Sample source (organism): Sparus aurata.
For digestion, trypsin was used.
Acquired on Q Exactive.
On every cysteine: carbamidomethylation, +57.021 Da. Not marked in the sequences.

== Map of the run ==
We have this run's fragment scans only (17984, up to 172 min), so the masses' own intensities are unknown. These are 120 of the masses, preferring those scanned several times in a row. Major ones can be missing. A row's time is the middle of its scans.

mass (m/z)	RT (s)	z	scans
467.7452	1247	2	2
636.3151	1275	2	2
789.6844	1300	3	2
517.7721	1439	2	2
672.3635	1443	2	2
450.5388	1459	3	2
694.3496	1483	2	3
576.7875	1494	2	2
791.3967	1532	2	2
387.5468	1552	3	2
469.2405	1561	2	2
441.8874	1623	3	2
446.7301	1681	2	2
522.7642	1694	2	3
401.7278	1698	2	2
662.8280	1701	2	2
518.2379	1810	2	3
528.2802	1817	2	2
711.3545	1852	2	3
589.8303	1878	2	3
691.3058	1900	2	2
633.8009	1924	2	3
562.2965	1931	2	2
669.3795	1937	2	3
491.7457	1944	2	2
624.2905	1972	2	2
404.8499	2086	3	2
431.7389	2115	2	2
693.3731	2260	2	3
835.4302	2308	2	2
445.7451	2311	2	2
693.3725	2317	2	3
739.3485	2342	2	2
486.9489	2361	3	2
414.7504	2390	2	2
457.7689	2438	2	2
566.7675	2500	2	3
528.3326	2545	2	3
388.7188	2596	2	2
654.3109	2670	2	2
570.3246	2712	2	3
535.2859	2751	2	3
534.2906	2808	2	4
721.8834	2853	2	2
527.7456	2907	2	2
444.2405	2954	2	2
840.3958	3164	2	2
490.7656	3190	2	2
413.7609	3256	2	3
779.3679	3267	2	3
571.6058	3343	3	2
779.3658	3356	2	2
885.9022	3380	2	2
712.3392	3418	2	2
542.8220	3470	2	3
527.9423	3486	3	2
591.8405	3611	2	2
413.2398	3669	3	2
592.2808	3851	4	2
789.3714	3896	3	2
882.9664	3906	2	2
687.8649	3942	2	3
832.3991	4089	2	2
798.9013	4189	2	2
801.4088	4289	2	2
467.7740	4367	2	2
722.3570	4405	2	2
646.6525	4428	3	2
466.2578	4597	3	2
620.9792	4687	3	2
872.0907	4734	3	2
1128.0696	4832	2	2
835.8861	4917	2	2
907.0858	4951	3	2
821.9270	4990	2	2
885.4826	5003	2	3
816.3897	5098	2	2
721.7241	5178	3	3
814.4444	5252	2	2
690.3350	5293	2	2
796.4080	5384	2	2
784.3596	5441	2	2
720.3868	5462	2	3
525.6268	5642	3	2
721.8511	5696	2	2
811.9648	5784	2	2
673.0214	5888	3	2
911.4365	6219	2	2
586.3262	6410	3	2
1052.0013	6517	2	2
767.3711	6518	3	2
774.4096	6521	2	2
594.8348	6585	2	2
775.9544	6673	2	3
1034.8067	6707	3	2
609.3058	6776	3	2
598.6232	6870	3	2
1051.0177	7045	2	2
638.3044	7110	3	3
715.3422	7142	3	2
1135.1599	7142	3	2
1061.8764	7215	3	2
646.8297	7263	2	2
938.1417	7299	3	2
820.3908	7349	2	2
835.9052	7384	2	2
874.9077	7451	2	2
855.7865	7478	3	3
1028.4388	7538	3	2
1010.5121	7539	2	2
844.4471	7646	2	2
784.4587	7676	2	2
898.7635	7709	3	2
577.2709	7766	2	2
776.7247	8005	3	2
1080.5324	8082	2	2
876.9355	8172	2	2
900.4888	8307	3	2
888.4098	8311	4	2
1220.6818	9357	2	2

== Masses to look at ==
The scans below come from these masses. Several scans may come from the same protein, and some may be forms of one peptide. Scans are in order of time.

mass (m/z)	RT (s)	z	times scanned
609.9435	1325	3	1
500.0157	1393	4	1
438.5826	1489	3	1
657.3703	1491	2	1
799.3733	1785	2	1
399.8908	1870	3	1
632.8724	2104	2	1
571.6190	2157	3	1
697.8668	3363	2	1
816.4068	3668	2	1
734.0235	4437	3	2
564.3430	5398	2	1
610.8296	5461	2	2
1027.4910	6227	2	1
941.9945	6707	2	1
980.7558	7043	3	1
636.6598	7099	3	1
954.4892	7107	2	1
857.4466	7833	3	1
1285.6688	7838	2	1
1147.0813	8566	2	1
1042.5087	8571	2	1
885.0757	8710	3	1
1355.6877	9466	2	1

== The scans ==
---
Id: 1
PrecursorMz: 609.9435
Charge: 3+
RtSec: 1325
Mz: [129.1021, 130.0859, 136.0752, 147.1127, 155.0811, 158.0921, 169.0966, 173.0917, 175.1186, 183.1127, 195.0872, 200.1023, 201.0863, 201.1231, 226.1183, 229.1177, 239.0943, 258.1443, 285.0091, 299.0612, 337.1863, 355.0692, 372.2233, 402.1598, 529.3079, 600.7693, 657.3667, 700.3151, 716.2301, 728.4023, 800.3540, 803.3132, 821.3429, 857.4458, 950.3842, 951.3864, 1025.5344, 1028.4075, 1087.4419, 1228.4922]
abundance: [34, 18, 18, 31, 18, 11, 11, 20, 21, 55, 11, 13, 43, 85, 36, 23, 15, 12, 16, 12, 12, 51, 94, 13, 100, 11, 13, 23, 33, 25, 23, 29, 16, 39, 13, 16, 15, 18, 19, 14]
Identified fragments: 147.1127 [y1] | 372.2233 [y3] | 821.3429 [y7] | 950.3842 [y8] | 1087.4419 [y9] | 600.7693 [y10^2] | 700.3151 [y12^2] | 800.3540 [y14^2] | 229.1177 [b2] | 129.1021 [y1-H2O] | 130.0859 [y1-NH3] | 258.1443 [y2-NH3] | 201.1231 [a2] | 951.3864 [y8 13C]
Best candidate: EVAEAQIHECSSDPQK (99%)

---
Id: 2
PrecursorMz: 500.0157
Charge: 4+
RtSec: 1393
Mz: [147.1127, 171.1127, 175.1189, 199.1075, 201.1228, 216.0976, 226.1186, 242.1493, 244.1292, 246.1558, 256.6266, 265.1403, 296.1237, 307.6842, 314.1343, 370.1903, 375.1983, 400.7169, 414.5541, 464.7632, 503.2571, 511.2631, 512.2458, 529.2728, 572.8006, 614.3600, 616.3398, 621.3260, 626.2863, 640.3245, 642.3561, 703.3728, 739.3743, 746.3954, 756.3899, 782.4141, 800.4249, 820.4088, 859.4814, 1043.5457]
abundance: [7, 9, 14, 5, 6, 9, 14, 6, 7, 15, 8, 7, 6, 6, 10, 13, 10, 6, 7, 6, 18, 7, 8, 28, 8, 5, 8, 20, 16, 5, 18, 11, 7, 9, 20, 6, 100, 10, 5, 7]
Identified fragments: 175.1189 [y1] | 246.1558 [y2] | 375.1983 [y3] | 503.2571 [y4] | 616.3398 [y5] | 703.3728 [y6] | 800.4249 [y7] | 400.7169 [y7^2] | 464.7632 [y8^2] | 1043.5457 [y9] | 572.8006 [y10^2] | 621.3260 [y11^2] | 414.5541 [y11^3] | 529.2728 [b4] | 265.1403 [b4^2] | 642.3561 [b5] | 782.4141 [y7-H2O] | 511.2631 [b4-H2O] | 512.2458 [b4-NH3] | 256.6266 [b4-NH3^2] | 739.3743 [b6-NH3] | 370.1903 [b6-NH3^2] | 614.3600 [a5] | 171.1127 [internal PT-CO] | 199.1075 [internal PT] | 201.1228 [internal SI] | 242.1493 [internal IQ] | 244.1292 [internal DK] | 296.1237 [internal PTD-H2O] | 314.1343 [internal PTD]
Best candidate: KREDINPTDKPSIQEAR (99%)

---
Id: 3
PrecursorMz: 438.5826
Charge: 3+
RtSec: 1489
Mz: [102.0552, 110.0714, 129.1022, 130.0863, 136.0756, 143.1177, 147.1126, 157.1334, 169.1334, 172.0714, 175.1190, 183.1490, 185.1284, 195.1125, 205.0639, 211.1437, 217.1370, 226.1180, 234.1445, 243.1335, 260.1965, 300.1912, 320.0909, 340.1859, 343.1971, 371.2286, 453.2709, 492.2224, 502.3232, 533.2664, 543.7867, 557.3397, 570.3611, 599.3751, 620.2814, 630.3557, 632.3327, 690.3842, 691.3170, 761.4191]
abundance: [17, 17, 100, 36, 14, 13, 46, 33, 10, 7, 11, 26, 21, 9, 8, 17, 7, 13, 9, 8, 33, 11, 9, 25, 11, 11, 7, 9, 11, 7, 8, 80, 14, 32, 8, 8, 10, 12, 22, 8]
Identified fragments: 147.1126 [y1] | 260.1965 [y2] | 502.3232 [y4] | 599.3751 [y5] | 300.1912 [y5^2] | 543.7867 [y9^2] | 343.1971 [b3] | 129.1022 [y1-H2O] | 130.0863 [y1-NH3] | 371.2286 [y3-H2O] | 211.1437 [b2-NH3] | 340.1859 [internal EPL] | 453.2709 [internal PLEL] | 102.0552 [E immonium]
Best candidate: KVDKDEPLELK (99%)

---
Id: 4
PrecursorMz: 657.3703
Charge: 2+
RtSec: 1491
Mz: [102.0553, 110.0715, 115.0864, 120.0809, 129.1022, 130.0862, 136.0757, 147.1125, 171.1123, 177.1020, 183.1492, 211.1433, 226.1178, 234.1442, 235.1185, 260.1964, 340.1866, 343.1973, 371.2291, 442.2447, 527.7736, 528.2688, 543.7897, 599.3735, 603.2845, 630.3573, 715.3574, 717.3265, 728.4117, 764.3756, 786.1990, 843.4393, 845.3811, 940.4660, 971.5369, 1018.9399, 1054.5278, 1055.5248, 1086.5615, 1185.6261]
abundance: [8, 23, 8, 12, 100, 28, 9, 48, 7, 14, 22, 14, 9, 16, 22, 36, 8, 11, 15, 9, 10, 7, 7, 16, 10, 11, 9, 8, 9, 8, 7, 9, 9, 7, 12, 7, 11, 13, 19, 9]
Same neutral mass as scan 3, in a different charge state and at about the same time. The peaks in common include scan 3's b3, y1, y2, y5 and y9^2.
Identified fragments: 147.1125 [y1] | 260.1964 [y2] | 599.3735 [y5] | 728.4117 [y6] | 843.4393 [y7] | 971.5369 [y8] | 1086.5615 [y9] | 543.7897 [y9^2] | 1185.6261 [y10] | 343.1973 [b3] | 715.3574 [b6] | 1054.5278 [b9] | 527.7736 [b9^2] | 129.1022 [y1-H2O] | 130.0862 [y1-NH3] | 371.2291 [y3-H2O] | 211.1433 [b2-NH3] | 340.1866 [internal EPL] | 102.0553 [E immonium] | 1055.5248 [b9 13C]
Best candidate: KVDKDEPLELK (99%)

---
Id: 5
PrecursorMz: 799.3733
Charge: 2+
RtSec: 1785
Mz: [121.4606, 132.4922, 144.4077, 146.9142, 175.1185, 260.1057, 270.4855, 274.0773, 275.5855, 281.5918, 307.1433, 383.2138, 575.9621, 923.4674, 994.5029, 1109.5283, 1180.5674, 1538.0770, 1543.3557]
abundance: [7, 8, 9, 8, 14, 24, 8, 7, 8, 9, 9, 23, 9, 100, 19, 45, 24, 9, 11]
Identified fragments: 175.1185 [y1] | 383.2138 [y3] | 923.4674 [y8] | 994.5029 [y9] | 1109.5283 [y10] | 1180.5674 [y11] | 260.1057 [internal MQ]
Best candidate: ASMQADAPSQLDHAR (90%)

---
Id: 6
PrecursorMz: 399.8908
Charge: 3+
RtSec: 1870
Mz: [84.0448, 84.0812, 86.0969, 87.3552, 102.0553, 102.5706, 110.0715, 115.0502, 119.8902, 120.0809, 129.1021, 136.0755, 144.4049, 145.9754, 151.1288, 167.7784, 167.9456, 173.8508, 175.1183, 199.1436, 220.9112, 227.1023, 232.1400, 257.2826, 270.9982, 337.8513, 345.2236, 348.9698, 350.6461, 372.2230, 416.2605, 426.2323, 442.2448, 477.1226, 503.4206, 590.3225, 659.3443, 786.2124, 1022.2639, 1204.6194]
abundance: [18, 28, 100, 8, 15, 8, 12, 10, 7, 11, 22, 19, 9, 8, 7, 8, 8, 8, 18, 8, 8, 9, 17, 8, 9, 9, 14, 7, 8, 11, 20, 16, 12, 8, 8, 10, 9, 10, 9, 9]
Identified fragments: 175.1183 [y1] | 232.1400 [y2] | 345.2236 [y3] | 416.2605 [y4] | 659.3443 [y7] | 426.2323 [b4] | 84.0448 [E-H2O immonium] | 84.0812 [K-NH3 immonium] | 86.0969 [L/I immonium] | 102.0553 [E immonium]
Best candidate: KAPEIGGEALGR (99%)

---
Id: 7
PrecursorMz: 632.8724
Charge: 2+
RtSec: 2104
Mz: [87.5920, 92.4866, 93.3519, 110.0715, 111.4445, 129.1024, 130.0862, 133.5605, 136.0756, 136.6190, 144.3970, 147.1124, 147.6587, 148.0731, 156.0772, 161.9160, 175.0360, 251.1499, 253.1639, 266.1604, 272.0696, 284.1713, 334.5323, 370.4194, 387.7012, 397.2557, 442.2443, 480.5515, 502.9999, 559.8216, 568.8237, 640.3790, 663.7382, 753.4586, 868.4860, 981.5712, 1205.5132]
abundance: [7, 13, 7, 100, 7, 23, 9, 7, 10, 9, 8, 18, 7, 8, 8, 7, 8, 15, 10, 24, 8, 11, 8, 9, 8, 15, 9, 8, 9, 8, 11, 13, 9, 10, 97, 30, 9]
Identified fragments: 147.1124 [y1] | 284.1713 [y2] | 397.2557 [y3] | 640.3790 [b5] | 753.4586 [b6] | 868.4860 [b7] | 981.5712 [b8] | 559.8216 [b9^2] | 129.1024 [y1-H2O] | 130.0862 [y1-NH3] | 266.1604 [y2-H2O] | 253.1639 [b2-NH3] | 251.1499 [internal IH] | 110.0715 [H immonium]
Best candidate: IRQELLDIHK (99%)

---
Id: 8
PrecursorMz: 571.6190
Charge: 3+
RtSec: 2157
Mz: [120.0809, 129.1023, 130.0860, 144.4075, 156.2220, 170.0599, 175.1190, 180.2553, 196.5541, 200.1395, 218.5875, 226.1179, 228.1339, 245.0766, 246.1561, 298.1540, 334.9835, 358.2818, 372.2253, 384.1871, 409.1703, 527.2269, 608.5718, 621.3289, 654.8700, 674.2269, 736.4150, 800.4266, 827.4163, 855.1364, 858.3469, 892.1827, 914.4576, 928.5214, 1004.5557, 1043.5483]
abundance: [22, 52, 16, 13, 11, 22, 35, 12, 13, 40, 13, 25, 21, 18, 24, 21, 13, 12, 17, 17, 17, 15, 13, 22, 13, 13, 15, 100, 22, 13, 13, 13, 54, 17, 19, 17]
Against scan 2, this peptide measures about 284.20 Da lighter. Recurring here: scan 2's y1, y2, y7, y9 and y11^2. Moved by the same mass: scan 2's b4 to 245.0766 (b2 here).
Identified fragments: 175.1190 [y1] | 246.1561 [y2] | 800.4266 [y7] | 928.5214 [y8] | 1043.5483 [y9] | 621.3289 [y11^2] | 245.0766 [b2]
Best candidate: EDINPTDKPSIQEAR (99%)

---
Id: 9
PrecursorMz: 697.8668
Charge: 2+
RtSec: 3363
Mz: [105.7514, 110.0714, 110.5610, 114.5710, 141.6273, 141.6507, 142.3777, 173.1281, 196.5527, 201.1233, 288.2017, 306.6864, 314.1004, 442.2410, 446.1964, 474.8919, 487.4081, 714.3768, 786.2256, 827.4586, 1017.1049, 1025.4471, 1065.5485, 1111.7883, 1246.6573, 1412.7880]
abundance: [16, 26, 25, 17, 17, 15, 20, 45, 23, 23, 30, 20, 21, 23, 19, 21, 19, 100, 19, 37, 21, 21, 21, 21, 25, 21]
Identified fragments: 288.2017 [y2] | 714.3768 [y6] | 827.4586 [y7] | 1065.5485 [y9] | 201.1233 [b2] | 173.1281 [a2] | 110.0714 [H immonium]
Best candidate: SLETHLPEAELR (90%)

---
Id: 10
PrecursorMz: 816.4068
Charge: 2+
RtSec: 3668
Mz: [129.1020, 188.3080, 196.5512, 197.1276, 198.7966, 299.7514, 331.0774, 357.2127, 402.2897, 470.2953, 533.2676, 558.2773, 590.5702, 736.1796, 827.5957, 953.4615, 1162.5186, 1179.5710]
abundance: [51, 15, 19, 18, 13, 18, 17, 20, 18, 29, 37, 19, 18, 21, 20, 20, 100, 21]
Identified fragments: 533.2676 [y5] | 1162.5186 [y11] | 357.2127 [b3] | 470.2953 [b4]
Best candidate: KLDLPSCAVDAASER (60%); something unlisted (40%)

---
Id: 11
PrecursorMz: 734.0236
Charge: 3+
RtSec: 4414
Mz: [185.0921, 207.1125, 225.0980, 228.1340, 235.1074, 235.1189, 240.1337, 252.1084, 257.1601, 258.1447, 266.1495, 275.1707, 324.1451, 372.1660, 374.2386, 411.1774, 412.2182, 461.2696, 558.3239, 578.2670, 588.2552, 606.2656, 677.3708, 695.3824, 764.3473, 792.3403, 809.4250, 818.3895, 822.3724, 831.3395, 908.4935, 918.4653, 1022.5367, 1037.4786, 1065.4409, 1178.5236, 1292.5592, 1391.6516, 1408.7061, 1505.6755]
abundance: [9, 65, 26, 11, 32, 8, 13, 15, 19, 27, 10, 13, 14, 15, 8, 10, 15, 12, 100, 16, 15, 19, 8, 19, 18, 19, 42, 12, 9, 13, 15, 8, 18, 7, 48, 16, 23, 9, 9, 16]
Identified fragments: 275.1707 [y2] | 374.2386 [y3] | 461.2696 [y4] | 558.3239 [y5] | 695.3824 [y6] | 809.4250 [y7] | 908.4935 [y8] | 1022.5367 [y9] | 1408.7061 [y13] | 235.1074 [b2] | 606.2656 [b5] | 792.3403 [b6] | 1065.4409 [b9] | 1178.5236 [b10] | 1292.5592 [b11] | 1505.6755 [b13] | 257.1601 [y2-H2O] | 258.1447 [y2-NH3] | 677.3708 [y6-H2O] | 588.2552 [b5-H2O] | 207.1125 [a2] | 578.2670 [a5] | 764.3473 [a6] | 185.0921 [internal PS] | 225.0980 [internal SH] | 228.1340 [internal LN] | 235.1189 [internal HP] | 252.1084 [internal NH] | 324.1451 [internal HW] | 372.1660 [internal FSH] | 411.1774 [internal SHW] | 412.2182 [internal PSVQ]
Best candidate: AYFSHWGTDLNVNHPSVQK (99%)

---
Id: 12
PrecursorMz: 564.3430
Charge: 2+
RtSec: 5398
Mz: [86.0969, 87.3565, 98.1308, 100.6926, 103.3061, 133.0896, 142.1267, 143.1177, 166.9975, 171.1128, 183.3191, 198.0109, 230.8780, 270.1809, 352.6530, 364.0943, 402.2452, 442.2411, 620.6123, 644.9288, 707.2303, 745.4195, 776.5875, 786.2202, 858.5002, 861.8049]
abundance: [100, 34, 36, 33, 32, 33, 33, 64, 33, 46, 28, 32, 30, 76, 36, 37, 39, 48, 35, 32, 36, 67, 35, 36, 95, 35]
Identified fragments: 402.2452 [y3] | 745.4195 [y6] | 858.5002 [y7] | 171.1128 [b2] | 270.1809 [b3] | 143.1177 [a2] | 86.0969 [L/I immonium]
Best candidate: GIVLTLEVQR (90%)

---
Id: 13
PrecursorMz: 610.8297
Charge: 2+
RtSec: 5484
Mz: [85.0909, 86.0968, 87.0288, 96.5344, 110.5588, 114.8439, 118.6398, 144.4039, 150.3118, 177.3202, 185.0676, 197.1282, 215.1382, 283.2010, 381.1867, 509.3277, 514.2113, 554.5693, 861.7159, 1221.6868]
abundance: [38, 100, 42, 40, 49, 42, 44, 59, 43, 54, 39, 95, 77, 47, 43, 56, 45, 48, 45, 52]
Identified fragments: none made
Best candidate: unassigned

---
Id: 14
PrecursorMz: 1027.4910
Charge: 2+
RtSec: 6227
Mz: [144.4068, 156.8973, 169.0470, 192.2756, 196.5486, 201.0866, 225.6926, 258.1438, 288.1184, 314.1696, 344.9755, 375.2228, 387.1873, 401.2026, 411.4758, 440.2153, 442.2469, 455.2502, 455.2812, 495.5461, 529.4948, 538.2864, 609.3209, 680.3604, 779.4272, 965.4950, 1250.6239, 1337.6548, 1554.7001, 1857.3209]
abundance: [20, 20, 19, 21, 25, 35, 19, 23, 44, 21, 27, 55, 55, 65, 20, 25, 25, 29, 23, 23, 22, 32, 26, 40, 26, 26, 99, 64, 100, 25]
Identified fragments: 201.0866 [b2] | 288.1184 [b3] | 401.2026 [b4]
Best candidate: AESLEEFCRSLGHSYLR (60%); something unlisted (40%)

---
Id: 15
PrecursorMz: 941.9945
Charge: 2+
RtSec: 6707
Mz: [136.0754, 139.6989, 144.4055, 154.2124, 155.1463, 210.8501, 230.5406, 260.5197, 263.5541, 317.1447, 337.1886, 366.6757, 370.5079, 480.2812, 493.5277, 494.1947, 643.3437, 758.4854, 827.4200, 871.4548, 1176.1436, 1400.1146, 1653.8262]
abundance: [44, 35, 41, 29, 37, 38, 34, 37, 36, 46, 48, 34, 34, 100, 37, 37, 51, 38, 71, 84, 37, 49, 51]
Identified fragments: 480.2812 [y4] | 643.3437 [y5] | 871.4548 [y7] | 1653.8262 [y14] | 827.4200 [y14^2] | 136.0754 [Y immonium]
Best candidate: TKPSDQELLDLYGLYK (90%)

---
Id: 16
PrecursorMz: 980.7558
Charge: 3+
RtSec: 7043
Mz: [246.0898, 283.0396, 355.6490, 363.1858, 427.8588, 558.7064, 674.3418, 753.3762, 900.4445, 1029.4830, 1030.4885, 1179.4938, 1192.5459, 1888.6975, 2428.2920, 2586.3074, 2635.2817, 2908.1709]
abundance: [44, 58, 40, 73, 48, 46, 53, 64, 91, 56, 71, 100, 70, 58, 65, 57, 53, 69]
Identified fragments: 363.1858 [y3] | 753.3762 [y6] | 900.4445 [y7] | 1029.4830 [y8] | 1192.5459 [y9] | 246.0898 [b2] | 1179.4938 [b10] | 1030.4885 [y8 13C]
Best candidate: NMKPTSFEDEYYDQYEFYNLTDK (90%)

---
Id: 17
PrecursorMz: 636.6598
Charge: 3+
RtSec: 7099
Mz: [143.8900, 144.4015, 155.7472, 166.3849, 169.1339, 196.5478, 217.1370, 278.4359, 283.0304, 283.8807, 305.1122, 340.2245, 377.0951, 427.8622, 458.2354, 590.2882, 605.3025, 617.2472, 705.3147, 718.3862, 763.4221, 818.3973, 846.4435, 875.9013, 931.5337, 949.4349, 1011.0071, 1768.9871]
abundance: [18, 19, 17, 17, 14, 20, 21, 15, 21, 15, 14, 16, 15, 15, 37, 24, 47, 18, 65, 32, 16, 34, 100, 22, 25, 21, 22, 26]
Identified fragments: 590.2882 [y5] | 705.3147 [y6] | 818.3973 [y7] | 949.4349 [y8] | 458.2354 [b4] | 605.3025 [b5] | 718.3862 [b6] | 846.4435 [b7]
Best candidate: SRVDFLQLMIDSQNNK (99%)

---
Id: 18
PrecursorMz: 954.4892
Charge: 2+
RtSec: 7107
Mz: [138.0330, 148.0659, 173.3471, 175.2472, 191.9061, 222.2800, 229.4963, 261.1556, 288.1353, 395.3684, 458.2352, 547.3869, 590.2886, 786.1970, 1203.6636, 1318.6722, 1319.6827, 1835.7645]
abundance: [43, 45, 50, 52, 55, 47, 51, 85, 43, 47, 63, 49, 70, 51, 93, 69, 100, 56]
Identified fragments: 261.1556 [y2] | 590.2886 [y5] | 458.2352 [b4] | 1203.6636 [b10] | 1318.6722 [b11] | 1319.6827 [b11 13C]
Best candidate: SRVDFLQLMIDSQNNK (90%)

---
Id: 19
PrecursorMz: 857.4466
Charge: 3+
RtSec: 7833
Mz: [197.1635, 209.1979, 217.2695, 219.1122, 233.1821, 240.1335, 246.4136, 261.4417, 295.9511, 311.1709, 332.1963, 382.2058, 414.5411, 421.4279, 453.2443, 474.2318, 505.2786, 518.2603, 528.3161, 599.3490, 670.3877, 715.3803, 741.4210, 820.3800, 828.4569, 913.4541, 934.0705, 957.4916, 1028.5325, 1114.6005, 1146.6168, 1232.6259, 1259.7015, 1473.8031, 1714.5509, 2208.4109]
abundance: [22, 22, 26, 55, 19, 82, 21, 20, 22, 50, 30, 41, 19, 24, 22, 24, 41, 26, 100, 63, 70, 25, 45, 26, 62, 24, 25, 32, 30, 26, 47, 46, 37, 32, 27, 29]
Identified fragments: 528.3161 [y6] | 599.3490 [y7] | 670.3877 [y8] | 741.4210 [y9] | 828.4569 [y10] | 957.4916 [y11] | 1028.5325 [y12] | 219.1122 [b2] | 332.1963 [b3] | 518.2603 [b5] | 1232.6259 [b13] | 240.1335 [internal AAP] | 311.1709 [internal AAPA] | 382.2058 [internal PAAAA] | 474.2318 [internal PSAFA]
Best candidate: AFLADPSAFAVAAPAAAAESAAAPAAAAK (90%)
Apparently also in the isolation window: KLDVLSNDLVINMLK, charge 2, m/z 857.99; its peaks: 505.2786 [y4] | 1146.6168 [y10] | 1259.7015 [y11] | 1473.8031 [y13]

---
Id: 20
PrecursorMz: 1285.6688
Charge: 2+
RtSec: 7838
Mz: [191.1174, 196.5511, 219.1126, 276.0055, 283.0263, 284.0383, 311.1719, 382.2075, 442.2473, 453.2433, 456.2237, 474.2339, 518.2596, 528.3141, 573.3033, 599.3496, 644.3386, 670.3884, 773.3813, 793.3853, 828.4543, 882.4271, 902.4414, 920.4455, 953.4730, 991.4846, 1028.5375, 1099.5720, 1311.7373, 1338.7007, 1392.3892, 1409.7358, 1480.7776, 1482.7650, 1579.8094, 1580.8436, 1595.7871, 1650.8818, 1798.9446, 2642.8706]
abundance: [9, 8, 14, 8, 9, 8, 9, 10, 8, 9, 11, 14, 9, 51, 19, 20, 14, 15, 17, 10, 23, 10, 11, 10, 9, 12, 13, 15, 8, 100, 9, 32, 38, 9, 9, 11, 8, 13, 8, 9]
Same neutral mass as scan 19, at another charge and at about the same time. The peaks in common include scan 19's b2, b5, y6, y7, y8, y10 and y12.
Identified fragments: 528.3141 [y6] | 599.3496 [y7] | 670.3884 [y8] | 828.4543 [y10] | 1028.5375 [y12] | 1099.5720 [y13] | 1338.7007 [y16] | 1409.7358 [y17] | 1480.7776 [y18] | 1650.8818 [y20] | 219.1126 [b2] | 518.2596 [b5] | 773.3813 [b8] | 920.4455 [b9] | 991.4846 [b10] | 902.4414 [b9-H2O] | 191.1174 [a2] | 311.1719 [internal AAPA] | 382.2075 [internal PAAAA] | 474.2339 [internal PSAFA] | 573.3033 [internal PSAFAV]
Best candidate: AFLADPSAFAVAAPAAAAESAAAPAAAAK (99%)

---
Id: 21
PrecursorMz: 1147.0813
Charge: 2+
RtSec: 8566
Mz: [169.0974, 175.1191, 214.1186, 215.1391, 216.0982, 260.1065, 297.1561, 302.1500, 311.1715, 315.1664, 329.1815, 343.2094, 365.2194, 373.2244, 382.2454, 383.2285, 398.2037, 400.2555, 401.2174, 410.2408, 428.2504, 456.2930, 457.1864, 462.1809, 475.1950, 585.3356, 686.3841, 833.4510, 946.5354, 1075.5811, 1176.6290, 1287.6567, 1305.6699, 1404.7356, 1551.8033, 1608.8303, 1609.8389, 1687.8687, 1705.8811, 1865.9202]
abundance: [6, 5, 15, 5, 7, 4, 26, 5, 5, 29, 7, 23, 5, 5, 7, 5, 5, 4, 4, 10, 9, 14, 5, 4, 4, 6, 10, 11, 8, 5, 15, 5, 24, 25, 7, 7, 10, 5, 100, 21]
Identified fragments: none made
Best candidate: unidentified

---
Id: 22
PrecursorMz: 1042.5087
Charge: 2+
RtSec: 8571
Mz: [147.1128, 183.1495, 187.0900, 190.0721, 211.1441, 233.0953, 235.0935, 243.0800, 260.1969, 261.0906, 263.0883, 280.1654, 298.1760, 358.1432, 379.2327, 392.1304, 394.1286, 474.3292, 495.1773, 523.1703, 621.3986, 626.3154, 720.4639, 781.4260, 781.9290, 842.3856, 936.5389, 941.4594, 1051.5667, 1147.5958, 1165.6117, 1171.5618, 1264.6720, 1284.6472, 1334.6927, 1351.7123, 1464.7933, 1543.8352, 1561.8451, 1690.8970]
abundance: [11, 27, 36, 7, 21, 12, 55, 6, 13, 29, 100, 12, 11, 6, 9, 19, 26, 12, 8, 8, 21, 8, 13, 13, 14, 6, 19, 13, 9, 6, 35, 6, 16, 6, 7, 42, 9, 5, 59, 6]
Identified fragments: 147.1128 [y1] | 260.1969 [y2] | 474.3292 [y4] | 621.3986 [y5] | 720.4639 [y6] | 936.5389 [y8] | 1051.5667 [y9] | 1165.6117 [y10] | 1264.6720 [y11] | 1351.7123 [y12] | 1464.7933 [y13] | 1561.8451 [y14] | 781.4260 [y14^2] | 1690.8970 [y15] | 263.0883 [b2] | 394.1286 [b3] | 523.1703 [b4] | 1147.5958 [y10-H2O] | 1334.6927 [y12-NH3] | 1543.8352 [y14-H2O] | 235.0935 [a2] | 495.1773 [a4] | 183.1495 [internal PL-CO] | 211.1441 [internal PL] | 233.0953 [internal ME-CO] | 243.0800 [internal ME-H2O] | 261.0906 [internal ME] | 280.1654 [internal PLS-H2O] | 298.1760 [internal PLS] | 358.1432 [internal MEP] | 392.1304 [internal MME] | 626.3154 [internal PLSVND] | 781.9290 [y14^2 13C]
Best candidate: MMMEPLSVNDSEVFTIIK (99%)

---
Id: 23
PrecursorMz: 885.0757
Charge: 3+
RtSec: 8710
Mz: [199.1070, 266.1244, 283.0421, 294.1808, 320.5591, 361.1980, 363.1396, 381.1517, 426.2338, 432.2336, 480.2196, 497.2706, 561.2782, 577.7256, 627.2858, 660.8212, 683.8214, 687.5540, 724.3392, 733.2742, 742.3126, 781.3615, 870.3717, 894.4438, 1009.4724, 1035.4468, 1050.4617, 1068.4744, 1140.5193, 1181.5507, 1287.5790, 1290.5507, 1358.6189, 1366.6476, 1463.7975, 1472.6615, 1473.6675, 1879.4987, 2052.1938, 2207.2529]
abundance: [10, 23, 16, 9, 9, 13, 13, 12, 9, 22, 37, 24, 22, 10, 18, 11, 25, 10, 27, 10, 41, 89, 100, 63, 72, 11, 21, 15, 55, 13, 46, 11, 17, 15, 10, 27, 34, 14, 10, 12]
Identified fragments: 361.1980 [y2] | 432.2336 [y3] | 561.2782 [y4] | 724.3392 [y5] | 781.3615 [y6] | 894.4438 [y7] | 1009.4724 [y8] | 1140.5193 [y9] | 1287.5790 [y10] | 1358.6189 [y11] | 1472.6615 [y12] | 266.1244 [b2] | 381.1517 [b3] | 480.2196 [b4] | 627.2858 [b5] | 742.3126 [b6] | 870.3717 [b7] | 1068.4744 [b9] | 1181.5507 [b10] | 1366.6476 [b12] | 683.8214 [b12^2] | 363.1396 [b3-H2O] | 1050.4617 [b9-H2O] | 199.1070 [internal PT] | 426.2338 [internal PTLN] | 497.2706 [internal PTLNA] | 1473.6675 [y12 13C]
Best candidate: HQDVFDQPTLNAFMDLGYEAWR (99%)

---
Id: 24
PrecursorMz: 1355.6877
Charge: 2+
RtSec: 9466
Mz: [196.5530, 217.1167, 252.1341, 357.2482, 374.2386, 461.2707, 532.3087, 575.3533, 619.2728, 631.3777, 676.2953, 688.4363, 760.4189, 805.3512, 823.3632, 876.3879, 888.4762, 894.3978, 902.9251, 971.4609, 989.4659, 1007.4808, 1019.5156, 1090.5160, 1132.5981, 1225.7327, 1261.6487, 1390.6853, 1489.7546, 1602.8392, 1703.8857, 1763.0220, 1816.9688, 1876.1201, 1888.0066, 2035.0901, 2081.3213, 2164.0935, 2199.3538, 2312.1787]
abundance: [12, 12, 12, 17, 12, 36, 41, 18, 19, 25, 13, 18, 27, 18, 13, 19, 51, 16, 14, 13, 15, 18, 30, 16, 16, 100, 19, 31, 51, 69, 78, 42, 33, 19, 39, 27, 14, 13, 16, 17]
Identified fragments: 374.2386 [y3] | 461.2707 [y4] | 532.3087 [y5] | 631.3777 [y6] | 760.4189 [y7] | 888.4762 [y9] | 1019.5156 [y10] | 1132.5981 [y11] | 1261.6487 [y12] | 1390.6853 [y13] | 1489.7546 [y14] | 1602.8392 [y15] | 1703.8857 [y16] | 1816.9688 [y17] | 1888.0066 [y18] | 2035.0901 [y19] | 676.2953 [b7] | 823.3632 [b8] | 894.3978 [b9] | 1007.4808 [b10] | 805.3512 [b8-H2O] | 876.3879 [b9-H2O] | 989.4659 [b10-H2O] | 1090.5160 [b11-H2O] | 619.2728 [internal PGTSFE]
Best candidate: GPGTSFEFALTIVEELMGAEVASQVK (99%)

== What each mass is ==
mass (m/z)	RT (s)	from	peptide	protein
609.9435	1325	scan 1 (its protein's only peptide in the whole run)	EVAEAQIHECSSDPQK	ADP-ribosyl cyclase/cyclic ADP-ribose hydrolase (A0A671WGI2) (rests on one peptide)
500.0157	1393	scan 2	KREDINPTDKPSIQEAR	CMBL
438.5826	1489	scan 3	KVDKDEPLELK	Cytochrome P450 3A (A0A671TVE8)
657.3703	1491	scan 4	KVDKDEPLELK	Cytochrome P450 3A (A0A671TVE8)
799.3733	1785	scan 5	ASMQADAPSQLDHAR	apoa1
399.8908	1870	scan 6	KAPEIGGEALGR	Alpha-1 globin (Q19LH3)
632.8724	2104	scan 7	IRQELLDIHK	ALDH4A1
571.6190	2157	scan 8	EDINPTDKPSIQEAR	CMBL
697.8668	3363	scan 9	SLETHLPEAELR	UPB1
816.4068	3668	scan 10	KLDLPSCAVDAASER (uncertain)	UPB1, if the peptide is right
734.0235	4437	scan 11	AYFSHWGTDLNVNHPSVQK	Alpha-1 globin (Q19LH3)
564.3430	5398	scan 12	GIVLTLEVQR	SHMT1
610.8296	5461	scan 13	no label	-
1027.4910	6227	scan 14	AESLEEFCRSLGHSYLR (uncertain)	ABHD10, if the peptide is right
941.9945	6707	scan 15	TKPSDQELLDLYGLYK	ACBD7
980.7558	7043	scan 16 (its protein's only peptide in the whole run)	NMKPTSFEDEYYDQYEFYNLTDK	nupr1b (rests on one peptide)
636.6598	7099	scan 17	SRVDFLQLMIDSQNNK	Cytochrome P450 3A (A0A671TVE8)
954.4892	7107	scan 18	SRVDFLQLMIDSQNNK	Cytochrome P450 3A (A0A671TVE8)
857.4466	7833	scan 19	AFLADPSAFAVAAPAAAAESAAAPAAAAK	a variant or close relative of RPLP0
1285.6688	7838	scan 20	AFLADPSAFAVAAPAAAAESAAAPAAAAK	a variant or close relative of RPLP0
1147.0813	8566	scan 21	no label	-
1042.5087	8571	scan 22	MMMEPLSVNDSEVFTIIK	SHMT1
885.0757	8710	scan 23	HQDVFDQPTLNAFMDLGYEAWR	FAH
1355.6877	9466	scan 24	GPGTSFEFALTIVEELMGAEVASQVK	PARK7

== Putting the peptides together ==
- Scans 2 and 8: 2 peptides of Carboxymethylenebutenolidase homolog (CMBL, A0A671XEN8). These scans cover residues 218-234 of its 245 residues.
- Scans 3, 4, 17 and 18: 2 peptides of Cytochrome P450 3A (LOC115579252, A0A671TVE8). These scans cover residues 163-173 and 267-282 of its 512 residues.
- Scans 6 and 11: 2 peptides of Alpha-1 globin (LOC115576217, Q19LH3). These scans cover residues 21-32 and 42-60 of its 144 residues.
- Scans 12 and 22: 2 peptides of Serine hydroxymethyltransferase (SHMT1, A0A671WIA5). These scans cover residues 23-40 and 429-438 of its 485 residues.